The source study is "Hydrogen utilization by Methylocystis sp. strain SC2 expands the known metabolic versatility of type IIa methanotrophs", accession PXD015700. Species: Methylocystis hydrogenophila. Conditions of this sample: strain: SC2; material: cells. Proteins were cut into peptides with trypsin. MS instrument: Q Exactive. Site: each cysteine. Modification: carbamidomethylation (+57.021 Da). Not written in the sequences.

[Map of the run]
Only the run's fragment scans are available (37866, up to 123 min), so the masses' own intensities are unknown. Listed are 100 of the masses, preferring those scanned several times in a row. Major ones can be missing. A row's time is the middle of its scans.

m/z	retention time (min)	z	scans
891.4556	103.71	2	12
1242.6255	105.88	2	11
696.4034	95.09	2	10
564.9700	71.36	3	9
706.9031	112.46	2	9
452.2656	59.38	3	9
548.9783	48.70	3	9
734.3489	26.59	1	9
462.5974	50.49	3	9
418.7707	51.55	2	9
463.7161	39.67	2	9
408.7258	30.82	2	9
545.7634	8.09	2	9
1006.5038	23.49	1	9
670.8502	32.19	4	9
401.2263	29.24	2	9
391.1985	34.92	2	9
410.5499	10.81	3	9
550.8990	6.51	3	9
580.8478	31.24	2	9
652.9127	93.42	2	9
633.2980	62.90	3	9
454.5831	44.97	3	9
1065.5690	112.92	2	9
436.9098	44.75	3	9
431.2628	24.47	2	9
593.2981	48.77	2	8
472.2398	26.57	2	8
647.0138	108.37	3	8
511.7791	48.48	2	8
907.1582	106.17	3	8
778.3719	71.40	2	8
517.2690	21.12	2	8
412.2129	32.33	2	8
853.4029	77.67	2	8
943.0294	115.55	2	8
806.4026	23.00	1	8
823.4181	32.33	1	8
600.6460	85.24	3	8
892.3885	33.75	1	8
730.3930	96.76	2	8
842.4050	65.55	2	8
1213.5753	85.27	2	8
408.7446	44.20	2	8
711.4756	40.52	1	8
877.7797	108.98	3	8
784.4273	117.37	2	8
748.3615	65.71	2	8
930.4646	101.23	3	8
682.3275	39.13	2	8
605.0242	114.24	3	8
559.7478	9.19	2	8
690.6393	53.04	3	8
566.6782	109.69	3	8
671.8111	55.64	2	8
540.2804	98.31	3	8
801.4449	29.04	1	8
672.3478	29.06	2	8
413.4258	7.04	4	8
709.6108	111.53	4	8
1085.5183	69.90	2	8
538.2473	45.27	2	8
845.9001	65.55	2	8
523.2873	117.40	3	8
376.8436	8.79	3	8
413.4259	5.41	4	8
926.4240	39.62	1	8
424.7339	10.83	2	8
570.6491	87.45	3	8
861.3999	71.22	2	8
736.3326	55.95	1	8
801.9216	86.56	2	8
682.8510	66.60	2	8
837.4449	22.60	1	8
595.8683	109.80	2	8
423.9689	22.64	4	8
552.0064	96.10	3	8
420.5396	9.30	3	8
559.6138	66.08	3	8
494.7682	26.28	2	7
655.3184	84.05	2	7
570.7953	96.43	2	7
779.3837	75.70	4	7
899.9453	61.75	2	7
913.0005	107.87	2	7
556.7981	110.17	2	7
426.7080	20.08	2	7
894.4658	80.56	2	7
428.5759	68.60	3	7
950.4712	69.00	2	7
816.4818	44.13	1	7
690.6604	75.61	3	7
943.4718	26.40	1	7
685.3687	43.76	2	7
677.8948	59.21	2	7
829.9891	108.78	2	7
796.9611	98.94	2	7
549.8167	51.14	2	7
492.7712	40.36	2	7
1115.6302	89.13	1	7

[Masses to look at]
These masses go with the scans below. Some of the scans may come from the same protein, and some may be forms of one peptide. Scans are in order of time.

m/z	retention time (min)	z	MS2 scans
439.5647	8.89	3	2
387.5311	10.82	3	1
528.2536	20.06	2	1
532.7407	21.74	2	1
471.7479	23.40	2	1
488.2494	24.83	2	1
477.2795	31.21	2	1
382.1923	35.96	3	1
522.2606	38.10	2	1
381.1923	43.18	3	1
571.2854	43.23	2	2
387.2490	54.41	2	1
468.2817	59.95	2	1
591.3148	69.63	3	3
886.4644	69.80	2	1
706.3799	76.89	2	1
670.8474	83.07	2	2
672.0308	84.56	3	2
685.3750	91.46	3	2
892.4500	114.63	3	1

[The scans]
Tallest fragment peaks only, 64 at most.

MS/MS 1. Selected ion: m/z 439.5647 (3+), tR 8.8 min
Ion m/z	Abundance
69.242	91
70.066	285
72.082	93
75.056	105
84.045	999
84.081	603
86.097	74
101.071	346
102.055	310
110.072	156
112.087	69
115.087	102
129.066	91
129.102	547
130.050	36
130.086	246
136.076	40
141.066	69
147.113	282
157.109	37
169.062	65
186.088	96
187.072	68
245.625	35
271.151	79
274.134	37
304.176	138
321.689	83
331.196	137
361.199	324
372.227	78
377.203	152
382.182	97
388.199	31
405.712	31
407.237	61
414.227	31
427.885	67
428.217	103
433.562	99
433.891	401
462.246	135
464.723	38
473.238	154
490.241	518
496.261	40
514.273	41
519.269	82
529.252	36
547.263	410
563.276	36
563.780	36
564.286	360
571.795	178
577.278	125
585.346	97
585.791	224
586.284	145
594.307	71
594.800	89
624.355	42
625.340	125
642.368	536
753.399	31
Ranking:
1. RFGEGQGGRPQK | secure
Matched peaks: 70.066 P immonium; 84.045 E-H2O immonium; 84.081 K-NH3 immonium; 101.071 Q immonium; 102.055 E immonium; 112.087 R-NH3 immonium; 129.102 y1-H2O; 130.086 y1-NH3; 147.113 y1; 169.062 int. GE-H2O; 186.088 int. GQ; 187.072 int. GE; 245.625 b4²⁺; 271.151 int. GGR; 274.134 b5²⁺; 304.176 b2; 321.689 y6²⁺; 361.199 b3; 372.227 y3; 377.203 y7-NH3²⁺; 405.712 y8-NH3²⁺; 414.227 y8²⁺; 433.562 parent-H2O³⁺; 433.891 parent-NH3³⁺; 462.246 a4; 464.723 b9-NH3²⁺; 473.238 b9²⁺; 490.241 b4; 519.269 a5; 529.252 b5-H2O; 547.263 b5; 577.278 b11-NH3²⁺; 585.346 y5; 585.791 b11²⁺; 625.340 y6-NH3; 642.368 y6; 753.399 y7-NH3

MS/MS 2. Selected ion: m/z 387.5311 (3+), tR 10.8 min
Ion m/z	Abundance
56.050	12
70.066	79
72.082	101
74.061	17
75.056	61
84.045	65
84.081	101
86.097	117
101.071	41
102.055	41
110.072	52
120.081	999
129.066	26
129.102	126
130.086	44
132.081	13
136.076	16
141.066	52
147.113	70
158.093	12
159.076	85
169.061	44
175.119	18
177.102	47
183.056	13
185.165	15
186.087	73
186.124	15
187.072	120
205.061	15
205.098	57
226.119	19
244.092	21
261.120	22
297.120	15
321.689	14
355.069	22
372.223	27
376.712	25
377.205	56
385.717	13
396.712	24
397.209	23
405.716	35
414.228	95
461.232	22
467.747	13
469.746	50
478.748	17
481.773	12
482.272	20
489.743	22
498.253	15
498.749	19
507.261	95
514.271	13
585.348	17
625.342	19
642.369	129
Against scan 1, the neutral mass is about 156.10 Da lighter. The peaks in common include that scan's y1, y3, y5, y6, y6²⁺ and y8²⁺. Shifted by that mass: that scan's b3 to 205.098 (b2 here).
Ranking:
1. FGEGQGGRPQK | secure
Matched peaks: 70.066 P immonium; 74.061 y1²⁺; 84.045 E-H2O immonium; 84.081 K-NH3 immonium; 101.071 Q immonium; 102.055 E immonium; 120.081 F immonium; 129.102 y1-H2O; 130.086 y1-NH3; 147.113 y1; 158.093 int. GQ-CO; 159.076 int. GE-CO; 169.061 int. GE-H2O; 177.102 a2; 186.087 int. GQ; 187.072 int. GE; 205.098 b2; 226.119 int. PQ; 244.092 int. GEG; 321.689 y6²⁺; 372.223 y3; 377.205 y7-NH3²⁺; 385.717 y7²⁺; 405.716 y8-NH3²⁺; 414.228 y8²⁺; 469.746 y9-H2O²⁺; 478.748 y9²⁺; 498.253 y10-H2O²⁺; 498.749 y10-NH3²⁺; 507.261 y10²⁺; 585.348 y5; 625.342 y6-NH3; 642.369 y6

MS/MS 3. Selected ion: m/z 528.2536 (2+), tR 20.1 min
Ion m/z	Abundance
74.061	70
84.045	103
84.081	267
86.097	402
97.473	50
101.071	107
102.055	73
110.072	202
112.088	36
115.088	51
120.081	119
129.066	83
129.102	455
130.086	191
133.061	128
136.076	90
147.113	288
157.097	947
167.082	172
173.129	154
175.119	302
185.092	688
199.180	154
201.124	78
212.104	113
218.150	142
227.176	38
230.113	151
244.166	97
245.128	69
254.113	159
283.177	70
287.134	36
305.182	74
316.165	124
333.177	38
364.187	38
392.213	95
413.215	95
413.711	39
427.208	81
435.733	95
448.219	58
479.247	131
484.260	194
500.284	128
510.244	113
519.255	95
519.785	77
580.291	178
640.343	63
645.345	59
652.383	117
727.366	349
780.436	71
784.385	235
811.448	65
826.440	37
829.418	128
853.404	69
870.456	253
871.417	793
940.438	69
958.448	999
Ranking:
1. PSSGFTSSTGK | probable
Matched peaks: 74.061 T immonium; 84.081 K-NH3 immonium; 120.081 F immonium; 129.102 y1-H2O; 130.086 y1-NH3; 147.113 y1; 157.097 a2; 167.082 b2-H2O; 185.092 b2; 254.113 b3-H2O; 305.182 y3; 364.187 y7²⁺; 392.213 y4; 427.208 y9-H2O²⁺; 479.247 y5; 580.291 y6; 727.366 y7; 784.385 y8; 853.404 y9-H2O; 871.417 y9; 940.438 y10-H2O; 958.448 y10

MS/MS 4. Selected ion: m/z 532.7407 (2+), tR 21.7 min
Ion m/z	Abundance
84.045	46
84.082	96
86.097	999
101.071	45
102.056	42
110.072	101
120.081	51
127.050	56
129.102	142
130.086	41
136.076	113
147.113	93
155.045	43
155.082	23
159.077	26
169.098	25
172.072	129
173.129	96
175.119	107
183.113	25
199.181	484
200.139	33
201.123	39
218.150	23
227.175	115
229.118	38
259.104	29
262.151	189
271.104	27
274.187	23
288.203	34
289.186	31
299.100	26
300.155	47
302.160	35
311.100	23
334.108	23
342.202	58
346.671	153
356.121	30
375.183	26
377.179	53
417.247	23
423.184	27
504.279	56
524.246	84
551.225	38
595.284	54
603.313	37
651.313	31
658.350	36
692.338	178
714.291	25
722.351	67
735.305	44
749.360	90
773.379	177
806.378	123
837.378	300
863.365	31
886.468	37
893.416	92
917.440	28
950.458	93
Ranking:
1. GNSGGPAFDSR | secure
Matched peaks: 120.081 F immonium; 155.045 b2-NH3; 172.072 b2; 175.119 y1; 259.104 b3; 262.151 y2; 299.100 b4-NH3; 346.671 y6²⁺; 356.121 b5-NH3; 375.183 y7²⁺; 377.179 y3; 524.246 y4; 595.284 y5; 692.338 y6; 749.360 y7; 806.378 y8; 893.416 y9

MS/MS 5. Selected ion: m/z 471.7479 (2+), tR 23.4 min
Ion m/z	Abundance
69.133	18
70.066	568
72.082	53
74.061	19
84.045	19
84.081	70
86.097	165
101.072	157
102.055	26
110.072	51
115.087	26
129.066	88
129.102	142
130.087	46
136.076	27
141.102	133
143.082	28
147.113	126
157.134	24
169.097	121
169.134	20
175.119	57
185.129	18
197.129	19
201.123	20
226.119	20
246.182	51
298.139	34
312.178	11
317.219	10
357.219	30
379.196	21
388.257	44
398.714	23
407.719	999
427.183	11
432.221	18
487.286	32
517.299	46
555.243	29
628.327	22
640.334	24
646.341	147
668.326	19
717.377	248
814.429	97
Ranking:
1. GAPAEEAGLK | secure
Matched peaks: 70.066 P immonium; 84.045 E-H2O immonium; 84.081 K-NH3 immonium; 86.097 L/I immonium; 101.072 a2; 102.055 E immonium; 129.066 b2; 129.102 y1-H2O; 130.087 y1-NH3; 141.102 int. AP-CO; 147.113 y1; 169.097 int. AP; 226.119 b3; 298.139 int. PAE; 317.219 y3; 388.257 y4; 398.714 y8-H2O²⁺; 407.719 y8²⁺; 427.183 int. PAEE; 517.299 y5; 555.243 b6; 628.327 y6-H2O; 646.341 y6; 717.377 y7; 814.429 y8

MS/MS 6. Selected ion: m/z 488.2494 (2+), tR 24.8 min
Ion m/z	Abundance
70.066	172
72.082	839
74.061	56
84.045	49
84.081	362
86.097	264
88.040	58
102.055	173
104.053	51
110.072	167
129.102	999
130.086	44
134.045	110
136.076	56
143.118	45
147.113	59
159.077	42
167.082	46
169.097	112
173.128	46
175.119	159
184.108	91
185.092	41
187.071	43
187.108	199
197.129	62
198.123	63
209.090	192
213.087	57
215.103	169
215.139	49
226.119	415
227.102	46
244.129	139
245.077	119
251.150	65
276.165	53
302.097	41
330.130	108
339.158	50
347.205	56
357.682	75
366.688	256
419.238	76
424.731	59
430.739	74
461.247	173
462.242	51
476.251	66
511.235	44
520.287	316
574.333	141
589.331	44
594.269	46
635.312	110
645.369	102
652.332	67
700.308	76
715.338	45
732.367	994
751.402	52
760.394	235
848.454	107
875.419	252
Ranking:
1. DKPDTPFR | probable
Matched peaks: 70.066 P immonium; 74.061 T immonium; 84.081 K-NH3 immonium; 88.040 a1; 175.119 y1; 226.119 b2-H2O; 227.102 b2-NH3; 244.129 b2; 357.682 y6-H2O²⁺; 366.688 y6²⁺; 419.238 y3; 430.739 y7²⁺; 520.287 y4; 635.312 y5; 715.338 y6-NH3; 732.367 y6
Probably mixed in: VDDALNATR, 2+, precursor 487.75. Ions: 215.103 b2; 276.165 y2; 330.130 b3; 347.205 y3; 461.247 y4; 574.333 y5; 645.369 y6; 760.394 y7; 875.419 y8

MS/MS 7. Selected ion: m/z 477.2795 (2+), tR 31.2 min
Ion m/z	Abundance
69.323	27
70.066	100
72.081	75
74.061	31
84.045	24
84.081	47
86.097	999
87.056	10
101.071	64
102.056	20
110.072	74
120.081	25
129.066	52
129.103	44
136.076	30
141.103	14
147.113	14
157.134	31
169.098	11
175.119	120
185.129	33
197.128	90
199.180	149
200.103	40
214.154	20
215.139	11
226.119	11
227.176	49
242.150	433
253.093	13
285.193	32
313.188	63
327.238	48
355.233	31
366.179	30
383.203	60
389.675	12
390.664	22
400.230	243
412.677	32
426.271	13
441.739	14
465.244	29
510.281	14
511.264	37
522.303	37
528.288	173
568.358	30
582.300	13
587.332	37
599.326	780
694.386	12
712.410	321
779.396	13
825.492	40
Ranking:
1. GALIAQPQR | secure
Matched peaks: 70.066 P immonium; 84.045 Q-NH3 immonium; 86.097 L/I immonium; 101.071 a2; 129.066 b2; 157.134 int. AL-CO; 175.119 y1; 185.129 int. AL; 199.180 int. LI-CO; 200.103 int. AQ; 214.154 a3; 226.119 int. QP; 227.176 int. LI; 242.150 b3; 313.188 int. IAQ; 327.238 a4; 355.233 b4; 383.203 y3-NH3; 400.230 y3; 426.271 b5; 510.281 y4-H2O; 511.264 y4-NH3; 528.288 y4; 582.300 y5-NH3; 599.326 y5; 712.410 y6; 825.492 y7

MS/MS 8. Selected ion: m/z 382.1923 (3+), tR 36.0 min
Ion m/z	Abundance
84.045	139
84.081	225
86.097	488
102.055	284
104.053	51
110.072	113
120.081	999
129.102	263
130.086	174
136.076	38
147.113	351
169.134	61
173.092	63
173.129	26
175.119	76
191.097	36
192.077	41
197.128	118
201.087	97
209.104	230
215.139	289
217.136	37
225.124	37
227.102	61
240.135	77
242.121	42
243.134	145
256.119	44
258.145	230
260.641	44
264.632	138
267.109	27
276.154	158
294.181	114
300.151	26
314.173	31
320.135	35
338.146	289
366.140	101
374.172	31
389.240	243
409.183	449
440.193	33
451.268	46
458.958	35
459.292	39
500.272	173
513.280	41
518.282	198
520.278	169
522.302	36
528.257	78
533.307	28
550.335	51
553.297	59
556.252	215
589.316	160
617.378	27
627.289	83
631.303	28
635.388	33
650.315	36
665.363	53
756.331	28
Ranking:
1. AHEAFAELEK | secure
Matched peaks: 84.045 E-H2O immonium; 84.081 K-NH3 immonium; 86.097 L/I immonium; 102.055 E immonium; 110.072 H immonium; 120.081 F immonium; 129.102 y1-H2O; 130.086 y1-NH3; 147.113 y1; 173.092 int. EA-CO; 201.087 int. EA; 209.104 b2; 215.139 int. EL-CO; 225.124 int. EL-H2O; 243.134 int. EL; 258.145 y2-H2O; 267.109 int. HE; 276.154 y2; 314.173 int. AEL; 320.135 b3-H2O; 338.146 b3; 389.240 y3; 409.183 b4; 500.272 y4-H2O; 518.282 y4; 528.257 y9-H2O²⁺; 556.252 b5; 589.316 y5; 627.289 b6; 756.331 b7

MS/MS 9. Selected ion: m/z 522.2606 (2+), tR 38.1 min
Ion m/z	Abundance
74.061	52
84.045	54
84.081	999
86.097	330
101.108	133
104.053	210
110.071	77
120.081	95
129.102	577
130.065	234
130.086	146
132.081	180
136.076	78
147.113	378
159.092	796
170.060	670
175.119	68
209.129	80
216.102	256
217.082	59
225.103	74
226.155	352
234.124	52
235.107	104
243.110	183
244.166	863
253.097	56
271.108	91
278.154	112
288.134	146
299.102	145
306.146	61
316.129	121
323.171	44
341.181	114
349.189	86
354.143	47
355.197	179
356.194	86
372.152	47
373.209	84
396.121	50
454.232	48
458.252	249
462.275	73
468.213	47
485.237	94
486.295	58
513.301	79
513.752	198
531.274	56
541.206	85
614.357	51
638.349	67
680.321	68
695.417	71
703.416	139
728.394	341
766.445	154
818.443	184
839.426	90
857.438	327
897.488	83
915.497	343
Ranking:
1. WENQLEPK | secure
Matched peaks: 84.045 E-H2O immonium; 84.081 K-NH3 immonium; 86.097 L/I immonium; 101.108 K immonium; 129.102 y1-H2O; 130.086 y1-NH3; 147.113 y1; 159.092 W immonium; 244.166 y2; 288.134 a2; 316.129 b2; 354.143 int. ENQ-H2O; 355.197 y3-H2O; 356.194 int. NQL; 372.152 int. ENQ; 373.209 y3; 485.237 int. ENQL; 486.295 y4; 513.752 parent-NH3²⁺; 541.206 b4-NH3; 614.357 y5; 728.394 y6; 839.426 y7-H2O; 857.438 y7
Probably mixed in: KPDGAILAMK, 2+, precursor 522.30. Ions: 226.155 b2; 278.154 y2; 341.181 b3; 349.189 y3; 462.275 y4; 703.416 y7; 766.445 b8; 818.443 y8; 897.488 b9; 915.497 y9

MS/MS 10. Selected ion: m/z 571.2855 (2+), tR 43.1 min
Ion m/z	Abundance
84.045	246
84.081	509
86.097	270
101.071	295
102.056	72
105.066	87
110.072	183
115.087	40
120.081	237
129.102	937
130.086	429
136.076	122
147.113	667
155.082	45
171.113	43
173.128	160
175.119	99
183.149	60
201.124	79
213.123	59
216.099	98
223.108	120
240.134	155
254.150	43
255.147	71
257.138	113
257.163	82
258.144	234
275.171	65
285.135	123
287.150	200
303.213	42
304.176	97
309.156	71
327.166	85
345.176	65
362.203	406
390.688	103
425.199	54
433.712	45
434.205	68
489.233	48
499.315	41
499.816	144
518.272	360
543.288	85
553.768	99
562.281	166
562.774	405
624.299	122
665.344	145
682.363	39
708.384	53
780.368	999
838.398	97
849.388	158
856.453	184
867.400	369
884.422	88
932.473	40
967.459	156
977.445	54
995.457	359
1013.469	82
Ranking:
1. FRVDFDSQK | secure
Matched peaks: 84.045 Q-NH3 immonium; 84.081 K-NH3 immonium; 101.071 Q immonium; 120.081 F immonium; 129.102 y1-H2O; 130.086 y1-NH3; 147.113 y1; 216.099 int. SQ; 257.163 y2-H2O; 258.144 y2-NH3; 275.171 y2; 287.150 b2-NH3; 304.176 b2; 345.176 y3-NH3; 362.203 y3; 390.688 b6²⁺; 425.199 b7-H2O²⁺; 434.205 b7²⁺; 489.233 b8-H2O²⁺; 518.272 b4; 562.281 parent-H2O²⁺; 562.774 parent-NH3²⁺; 624.299 y5; 665.344 b5; 780.368 b6; 838.398 y7; 849.388 b7-H2O; 867.400 b7; 967.459 a8; 977.445 b8-H2O; 995.457 b8

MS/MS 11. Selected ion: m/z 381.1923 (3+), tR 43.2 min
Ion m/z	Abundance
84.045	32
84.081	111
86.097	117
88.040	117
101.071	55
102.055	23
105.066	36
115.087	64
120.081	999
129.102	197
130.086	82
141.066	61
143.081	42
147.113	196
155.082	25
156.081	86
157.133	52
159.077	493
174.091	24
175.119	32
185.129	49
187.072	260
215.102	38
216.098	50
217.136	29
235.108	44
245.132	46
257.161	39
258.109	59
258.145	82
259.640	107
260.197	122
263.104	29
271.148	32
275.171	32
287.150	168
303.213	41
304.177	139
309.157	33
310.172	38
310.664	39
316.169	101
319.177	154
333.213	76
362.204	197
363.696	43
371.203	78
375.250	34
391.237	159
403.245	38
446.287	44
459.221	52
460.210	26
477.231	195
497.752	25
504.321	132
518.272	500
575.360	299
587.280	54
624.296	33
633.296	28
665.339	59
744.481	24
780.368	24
The same neutral mass as scan 10, at another charge and at about the same time. Shared peaks include scan 10's b2, b4, b5, b6, y1, y2, y3 and y5.
Ranking:
1. FRVDFDSQK | secure
Matched peaks: 84.045 Q-NH3 immonium; 84.081 K-NH3 immonium; 88.040 D immonium; 101.071 Q immonium; 120.081 F immonium; 129.102 y1-H2O; 130.086 y1-NH3; 147.113 y1; 215.102 int. VD; 216.098 int. SQ; 235.108 int. DF-CO; 257.161 y2-H2O; 258.145 y2-NH3; 259.640 b4²⁺; 263.104 int. DF; 275.171 y2; 287.150 b2-NH3; 304.177 b2; 362.204 y3; 371.203 int. RVD; 375.250 a3; 403.245 b3; 459.221 y4-H2O; 477.231 y4; 497.752 y8²⁺; 518.272 b4; 624.296 y5; 665.339 b5; 780.368 b6

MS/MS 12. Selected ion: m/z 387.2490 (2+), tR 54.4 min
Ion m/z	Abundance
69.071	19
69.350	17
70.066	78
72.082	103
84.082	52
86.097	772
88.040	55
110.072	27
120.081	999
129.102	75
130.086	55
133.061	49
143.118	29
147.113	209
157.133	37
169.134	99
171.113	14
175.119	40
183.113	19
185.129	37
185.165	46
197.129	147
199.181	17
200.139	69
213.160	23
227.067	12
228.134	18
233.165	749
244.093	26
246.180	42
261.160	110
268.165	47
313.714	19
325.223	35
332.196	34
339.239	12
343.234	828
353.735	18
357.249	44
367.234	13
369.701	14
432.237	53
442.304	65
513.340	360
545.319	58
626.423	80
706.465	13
Ranking:
1. FIAVPVK | secure
Matched peaks: 70.066 P immonium; 72.082 V immonium; 84.082 K-NH3 immonium; 86.097 L/I immonium; 120.081 F immonium; 129.102 y1-H2O; 130.086 y1-NH3; 143.118 int. AV-CO; 147.113 y1; 157.133 int. IA-CO; 169.134 int. VP-CO; 171.113 int. AV; 185.129 int. IA; 197.129 int. VP; 233.165 a2; 246.180 y2; 261.160 b2; 268.165 int. AVP; 313.714 y6²⁺; 325.223 y3-H2O; 332.196 b3; 343.234 y3; 367.234 int. AVPV; 442.304 y4; 513.340 y5; 626.423 y6

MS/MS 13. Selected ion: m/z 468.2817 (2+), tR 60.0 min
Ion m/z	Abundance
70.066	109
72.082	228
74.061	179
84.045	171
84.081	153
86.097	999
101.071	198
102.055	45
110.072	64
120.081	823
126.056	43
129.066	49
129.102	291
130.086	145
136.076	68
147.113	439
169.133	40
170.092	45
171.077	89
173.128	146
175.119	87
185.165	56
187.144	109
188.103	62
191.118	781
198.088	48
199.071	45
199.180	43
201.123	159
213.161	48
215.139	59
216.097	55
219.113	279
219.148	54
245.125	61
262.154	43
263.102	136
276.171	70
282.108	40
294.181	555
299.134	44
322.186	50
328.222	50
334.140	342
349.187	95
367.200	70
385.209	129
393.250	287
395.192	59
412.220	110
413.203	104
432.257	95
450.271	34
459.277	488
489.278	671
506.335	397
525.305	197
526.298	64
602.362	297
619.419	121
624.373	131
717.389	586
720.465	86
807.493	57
Ranking:
1. QSTIIVFK | secure
Matched peaks: 72.082 V immonium; 74.061 T immonium; 84.045 Q-NH3 immonium; 84.081 K-NH3 immonium; 86.097 L/I immonium; 101.071 a1; 120.081 F immonium; 129.102 y1-H2O; 130.086 y1-NH3; 147.113 y1; 185.165 int. IV-CO; 187.144 int. TI-CO; 188.103 a2; 198.088 b2-H2O; 199.071 b2-NH3; 213.161 int. IV; 215.139 int. TI; 216.097 b2; 276.171 y2-H2O; 294.181 y2; 299.134 b3-H2O; 328.222 int. TII; 393.250 y3; 412.220 b4-H2O; 413.203 b4-NH3; 459.277 parent-H2O²⁺; 506.335 y4; 525.305 b5-H2O; 619.419 y5; 624.373 b6-H2O; 720.465 y6; 807.493 y7

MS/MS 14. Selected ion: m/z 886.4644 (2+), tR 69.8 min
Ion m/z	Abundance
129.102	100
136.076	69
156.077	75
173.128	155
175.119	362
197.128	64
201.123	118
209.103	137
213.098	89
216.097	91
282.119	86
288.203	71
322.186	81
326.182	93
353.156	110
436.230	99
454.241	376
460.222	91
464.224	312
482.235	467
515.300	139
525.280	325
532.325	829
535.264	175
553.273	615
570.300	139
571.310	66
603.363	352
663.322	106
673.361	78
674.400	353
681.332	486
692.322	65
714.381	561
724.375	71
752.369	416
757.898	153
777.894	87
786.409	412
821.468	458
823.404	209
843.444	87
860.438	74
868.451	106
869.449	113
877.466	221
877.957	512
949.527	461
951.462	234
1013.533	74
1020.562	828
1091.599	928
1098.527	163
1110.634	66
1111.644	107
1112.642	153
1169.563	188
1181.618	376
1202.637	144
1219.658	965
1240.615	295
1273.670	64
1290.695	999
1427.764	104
Ranking:
1. SLGSHAQAAQFAAPIFR | secure
Matched peaks: 173.128 a2; 175.119 y1; 201.123 b2; 209.103 int. HA; 282.119 int. GSH; 322.186 y2; 353.156 int. GSHA; 454.241 a5; 464.224 b5-H2O; 482.235 b5; 515.300 y4-NH3; 525.280 a6; 532.325 y4; 535.264 b6-H2O; 553.273 b6; 603.363 y5; 663.322 b7-H2O; 674.400 y6; 681.332 b7; 714.381 y13²⁺; 724.375 a8; 752.369 b8; 757.898 y14²⁺; 777.894 y15-NH3²⁺; 786.409 y15²⁺; 821.468 y7; 823.404 b9; 877.466 parent-H2O²⁺; 877.957 parent-NH3²⁺; 949.527 y8; 951.462 b10; 1020.562 y9; 1091.599 y10; 1098.527 b11; 1169.563 b12; 1202.637 y11-NH3; 1219.658 y11; 1240.615 b13; 1273.670 y12-NH3; 1290.695 y12; 1427.764 y13

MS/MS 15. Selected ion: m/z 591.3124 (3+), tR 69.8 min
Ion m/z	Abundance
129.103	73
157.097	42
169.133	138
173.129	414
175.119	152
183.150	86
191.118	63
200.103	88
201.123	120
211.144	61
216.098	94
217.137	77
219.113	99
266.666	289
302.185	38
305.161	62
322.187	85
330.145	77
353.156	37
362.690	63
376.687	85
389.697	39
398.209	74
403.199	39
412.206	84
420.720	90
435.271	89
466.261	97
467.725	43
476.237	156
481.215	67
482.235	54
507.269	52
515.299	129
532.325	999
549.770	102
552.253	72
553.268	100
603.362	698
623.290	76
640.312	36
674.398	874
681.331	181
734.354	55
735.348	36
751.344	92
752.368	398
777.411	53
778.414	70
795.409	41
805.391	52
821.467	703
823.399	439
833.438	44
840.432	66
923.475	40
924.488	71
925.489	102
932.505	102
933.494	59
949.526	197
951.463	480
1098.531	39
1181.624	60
Same neutral mass as scan 14, at another charge and at about the same time. Shared peaks include that scan's b11, y1, y2, y4, y5, y6, y7 and y8.
Ranking:
1. SLGSHAQAAQFAAPIFR | secure
Matched peaks: 173.129 a2; 175.119 y1; 183.150 int. PI-CO; 191.118 int. FA-CO; 200.103 int. AQ; 201.123 b2; 211.144 int. PI; 219.113 int. FA; 266.666 y4²⁺; 302.185 y5²⁺; 305.161 y2-NH3; 322.187 y2; 353.156 int. GSHA; 376.687 b8²⁺; 403.199 b9-H2O²⁺; 412.206 b9²⁺; 435.271 y3; 467.725 b10-NH3²⁺; 476.237 b10²⁺; 482.235 b5; 515.299 y4-NH3; 532.325 y4; 549.770 b11²⁺; 553.268 b6; 603.362 y5; 674.398 y6; 681.331 b7; 734.354 b8-H2O; 735.348 b8-NH3; 752.368 b8; 795.409 a9; 805.391 b9-H2O; 821.467 y7; 823.399 b9; 923.475 a10; 932.505 y8-NH3; 949.526 y8; 951.463 b10; 1098.531 b11

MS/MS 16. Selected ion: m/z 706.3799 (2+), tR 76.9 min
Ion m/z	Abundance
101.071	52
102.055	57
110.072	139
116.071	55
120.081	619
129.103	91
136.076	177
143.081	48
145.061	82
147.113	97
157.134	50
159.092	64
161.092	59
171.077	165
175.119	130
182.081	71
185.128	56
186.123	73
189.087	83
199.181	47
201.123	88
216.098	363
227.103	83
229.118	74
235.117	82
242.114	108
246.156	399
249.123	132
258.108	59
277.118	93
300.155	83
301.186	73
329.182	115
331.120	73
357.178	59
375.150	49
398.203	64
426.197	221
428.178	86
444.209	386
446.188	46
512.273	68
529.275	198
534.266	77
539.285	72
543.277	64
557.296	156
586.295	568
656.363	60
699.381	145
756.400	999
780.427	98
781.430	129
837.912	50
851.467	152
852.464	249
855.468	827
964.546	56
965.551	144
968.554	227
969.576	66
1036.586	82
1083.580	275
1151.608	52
Ranking:
1. SGALDIVGLGPADAR | secure
Matched peaks: 145.061 b2; 157.134 int. AL-CO; 175.119 y1; 185.128 int. AL; 201.123 int. LD-CO; 216.098 b3; 229.118 int. LD; 246.156 y2; 258.108 int. ADA; 300.155 int. ALD; 301.186 a4; 329.182 b4; 357.178 int. GALD; 426.197 b5-H2O; 444.209 b5; 529.275 y5; 539.285 b6-H2O; 557.296 b6; 586.295 y6; 656.363 b7; 699.381 y7; 756.400 y8; 855.468 y9; 968.554 y10; 1083.580 y11

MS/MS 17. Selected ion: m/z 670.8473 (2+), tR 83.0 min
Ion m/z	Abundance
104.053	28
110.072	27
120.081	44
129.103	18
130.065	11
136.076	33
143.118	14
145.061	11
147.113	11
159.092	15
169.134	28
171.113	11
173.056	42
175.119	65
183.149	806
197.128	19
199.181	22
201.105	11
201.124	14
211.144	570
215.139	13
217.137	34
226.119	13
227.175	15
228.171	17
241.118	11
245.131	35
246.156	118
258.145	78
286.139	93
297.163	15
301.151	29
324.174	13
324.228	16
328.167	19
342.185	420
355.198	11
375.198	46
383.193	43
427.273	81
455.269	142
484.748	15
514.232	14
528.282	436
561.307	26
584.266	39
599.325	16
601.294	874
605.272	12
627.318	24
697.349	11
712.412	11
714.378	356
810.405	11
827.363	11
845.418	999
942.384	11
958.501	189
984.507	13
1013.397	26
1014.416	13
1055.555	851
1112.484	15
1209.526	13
Ranking:
1. DGIPIMLPEEAR | secure
Matched peaks: 104.053 M immonium; 143.118 int. GI-CO; 145.061 a2; 171.113 int. GI; 173.056 b2; 175.119 y1; 183.149 int. IP-CO; 211.144 int. IP; 217.137 int. IM-CO; 245.131 int. IM; 246.156 y2; 258.145 a3; 286.139 b3; 324.228 int. IPI; 342.185 int. PIM; 355.198 a4; 375.198 y3; 383.193 b4; 455.269 int. IPIM; 528.282 y9²⁺; 584.266 y5-NH3; 599.325 a6; 601.294 y5; 627.318 b6; 697.349 y6-NH3; 714.378 y6; 845.418 y7; 958.501 y8; 1055.555 y9

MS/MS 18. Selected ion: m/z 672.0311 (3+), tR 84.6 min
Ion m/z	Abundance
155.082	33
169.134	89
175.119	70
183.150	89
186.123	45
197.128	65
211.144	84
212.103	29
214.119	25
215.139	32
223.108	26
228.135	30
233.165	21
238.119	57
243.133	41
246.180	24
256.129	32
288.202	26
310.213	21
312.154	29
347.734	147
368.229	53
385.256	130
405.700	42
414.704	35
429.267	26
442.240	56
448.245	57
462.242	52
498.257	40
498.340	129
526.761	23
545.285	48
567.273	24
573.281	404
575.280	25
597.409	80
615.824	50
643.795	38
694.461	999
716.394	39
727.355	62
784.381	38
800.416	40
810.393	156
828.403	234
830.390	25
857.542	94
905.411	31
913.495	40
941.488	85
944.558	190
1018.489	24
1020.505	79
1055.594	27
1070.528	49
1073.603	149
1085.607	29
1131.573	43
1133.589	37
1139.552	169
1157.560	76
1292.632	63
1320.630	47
Ranking: no reliable match

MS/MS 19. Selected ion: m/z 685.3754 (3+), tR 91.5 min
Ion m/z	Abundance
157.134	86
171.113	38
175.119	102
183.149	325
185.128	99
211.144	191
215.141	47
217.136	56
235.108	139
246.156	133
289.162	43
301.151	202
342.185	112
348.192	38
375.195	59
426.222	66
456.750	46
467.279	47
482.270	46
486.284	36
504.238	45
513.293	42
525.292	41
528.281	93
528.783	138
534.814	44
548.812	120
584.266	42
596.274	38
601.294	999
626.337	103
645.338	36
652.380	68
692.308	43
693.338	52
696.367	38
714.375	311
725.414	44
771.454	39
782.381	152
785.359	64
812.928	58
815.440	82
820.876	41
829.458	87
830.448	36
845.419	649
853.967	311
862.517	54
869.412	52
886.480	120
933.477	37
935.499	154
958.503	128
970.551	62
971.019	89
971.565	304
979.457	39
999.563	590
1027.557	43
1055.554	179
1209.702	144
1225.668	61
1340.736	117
Against scan 17, the neutral mass is about 713.42 Da heavier. The peaks in common include scan 17's y2, y3, y5, y6, y7, y8, y9 and y9²⁺. Shifted by that mass: scan 17's b2 to 886.480 (b8 here), b3 to 999.563 (b9 here), b6 to 1340.736 (b12 here).
Ranking:
1. LAYPIRDGIPIMLPEEAR | secure
Matched peaks: 157.134 a2; 171.113 int. GI; 175.119 y1; 183.149 int. PI-CO; 185.128 b2; 211.144 int. PI; 235.108 int. AY; 246.156 y2; 301.151 y5²⁺; 342.185 int. PIM; 348.192 b3; 375.195 y3; 482.270 int. PIRD; 504.238 y4; 528.281 y9²⁺; 548.812 b10²⁺; 584.266 y5-NH3; 601.294 y5; 652.380 int. PIRDGI; 696.367 y6-H2O; 714.375 y6; 829.458 b7; 845.419 y7; 853.967 y15²⁺; 886.480 b8; 935.499 y16²⁺; 958.503 y8; 971.019 y17²⁺; 971.565 a9; 999.563 b9; 1027.557 parent²⁺; 1055.554 y9; 1209.702 b11; 1225.668 y11; 1340.736 b12

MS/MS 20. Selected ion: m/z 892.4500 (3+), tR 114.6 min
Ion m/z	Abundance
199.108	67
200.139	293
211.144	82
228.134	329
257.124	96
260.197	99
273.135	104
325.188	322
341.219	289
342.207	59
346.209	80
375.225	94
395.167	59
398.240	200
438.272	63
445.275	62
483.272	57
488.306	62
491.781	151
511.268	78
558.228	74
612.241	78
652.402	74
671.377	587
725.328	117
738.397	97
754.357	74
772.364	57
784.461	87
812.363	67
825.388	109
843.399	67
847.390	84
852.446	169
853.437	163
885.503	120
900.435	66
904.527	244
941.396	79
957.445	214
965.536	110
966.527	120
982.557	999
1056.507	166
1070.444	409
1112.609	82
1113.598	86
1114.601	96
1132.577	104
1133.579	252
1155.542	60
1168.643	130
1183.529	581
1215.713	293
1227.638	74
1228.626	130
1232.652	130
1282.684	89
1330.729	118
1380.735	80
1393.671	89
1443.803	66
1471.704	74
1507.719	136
Ranking:
1. MDLHDLSEELPINWPTIPEVAQK | secure
Matched peaks: 199.108 int. PT; 200.139 int. IN-CO; 211.144 int. LP; 228.134 int. IN; 325.188 int. PIN; 346.209 y3; 438.272 int. LPIN; 445.275 y4; 483.272 y9-NH3²⁺; 491.781 y9²⁺; 511.268 int. PINW; 612.241 b5; 671.377 y6; 725.328 b6; 738.397 y13-NH3²⁺; 754.357 b13²⁺; 784.461 y7; 812.363 b7; 847.390 b14²⁺; 885.503 y8; 941.396 b8; 965.536 y9-NH3; 982.557 y9; 1070.444 b9; 1168.643 y10; 1183.529 b10; 1282.684 y11; 1393.671 b12; 1507.719 b13

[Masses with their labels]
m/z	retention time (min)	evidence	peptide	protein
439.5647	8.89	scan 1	RFGEGQGGRPQK	Probable periplasmic serine endoprotease DegP-like (A0ABX6EM59)
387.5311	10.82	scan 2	FGEGQGGRPQK	Probable periplasmic serine endoprotease DegP-like (A0ABX6EM59)
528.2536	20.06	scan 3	PSSGFTSSTGK	fae
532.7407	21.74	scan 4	GNSGGPAFDSR	Probable periplasmic serine endoprotease DegP-like (A0ABX6EM59)
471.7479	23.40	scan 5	GAPAEEAGLK	Probable periplasmic serine endoprotease DegP-like (A0ABX6EM59)
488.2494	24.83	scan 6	DKPDTPFR	Penicillin-binding protein 1A (A0ABX6ELZ7)
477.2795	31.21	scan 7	GALIAQPQR	Probable periplasmic serine endoprotease DegP-like (A0ABX6EM59)
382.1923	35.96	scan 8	AHEAFAELEK	Rop-like family nitrogen fixation protein (A0ABX6EGP3)
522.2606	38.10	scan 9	WENQLEPK	Penicillin-binding protein 1A (A0ABX6ELZ7)
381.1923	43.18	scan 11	FRVDFDSQK	Thioredoxin (A0A3G8M399)
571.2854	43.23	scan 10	FRVDFDSQK	Thioredoxin (A0A3G8M399)
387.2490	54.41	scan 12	FIAVPVK	Probable periplasmic serine endoprotease DegP-like (A0ABX6EM59)
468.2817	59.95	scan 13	QSTIIVFK	Thioredoxin (A0A3G8M399)
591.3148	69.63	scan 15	SLGSHAQAAQFAAPIFR	Penicillin-binding protein 1A (A0ABX6ELZ7)
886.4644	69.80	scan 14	SLGSHAQAAQFAAPIFR	Penicillin-binding protein 1A (A0ABX6ELZ7)
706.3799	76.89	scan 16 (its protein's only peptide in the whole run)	SGALDIVGLGPADAR	cobJ (rests on one peptide)
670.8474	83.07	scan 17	DGIPIMLPEEAR	UPF0434 protein EHO51_04640 (A0A3G8M2A4)
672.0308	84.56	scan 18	unassigned	-
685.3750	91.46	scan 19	LAYPIRDGIPIMLPEEAR	UPF0434 protein EHO51_04640 (A0A3G8M2A4)
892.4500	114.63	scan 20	MDLHDLSEELPINWPTIPEVAQK	Rop-like family nitrogen fixation protein (A0ABX6EGP3)

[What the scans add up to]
- Scans 1, 2, 4, 5, 7 and 12: 6 peptides of Probable periplasmic serine endoprotease DegP-like (F7D13_03825, A0ABX6EM59, Methylocystis rosea). These scans cover residues 84-95, 219-229, 298-316 and 472-478 of its 482 residues.
- Scans 6, 9, 14 and 15: 3 peptides of Penicillin-binding protein 1A (F7D13_13975, A0ABX6ELZ7, Methylocystis rosea). These scans cover residues 622-629, 704-720 and 729-736 of its 801 residues.
- Scans 8 and 20: 2 peptides of Rop-like family nitrogen fixation protein (F7D13_07815, A0ABX6EGP3, Methylocystis rosea). These scans cover residues 23-55 of its 66 residues.
- Scans 10, 11 and 13: 2 peptides of Thioredoxin (EHO51_06640, A0A3G8M399, Methylocystis rosea). These scans cover residues 81-89 and 100-107 of its 132 residues.
- Scans 17 and 19: 2 peptides of UPF0434 protein EHO51_04640 (EHO51_04640, A0A3G8M2A4, Methylocystis rosea). These scans cover residues 54-71 of its 74 residues.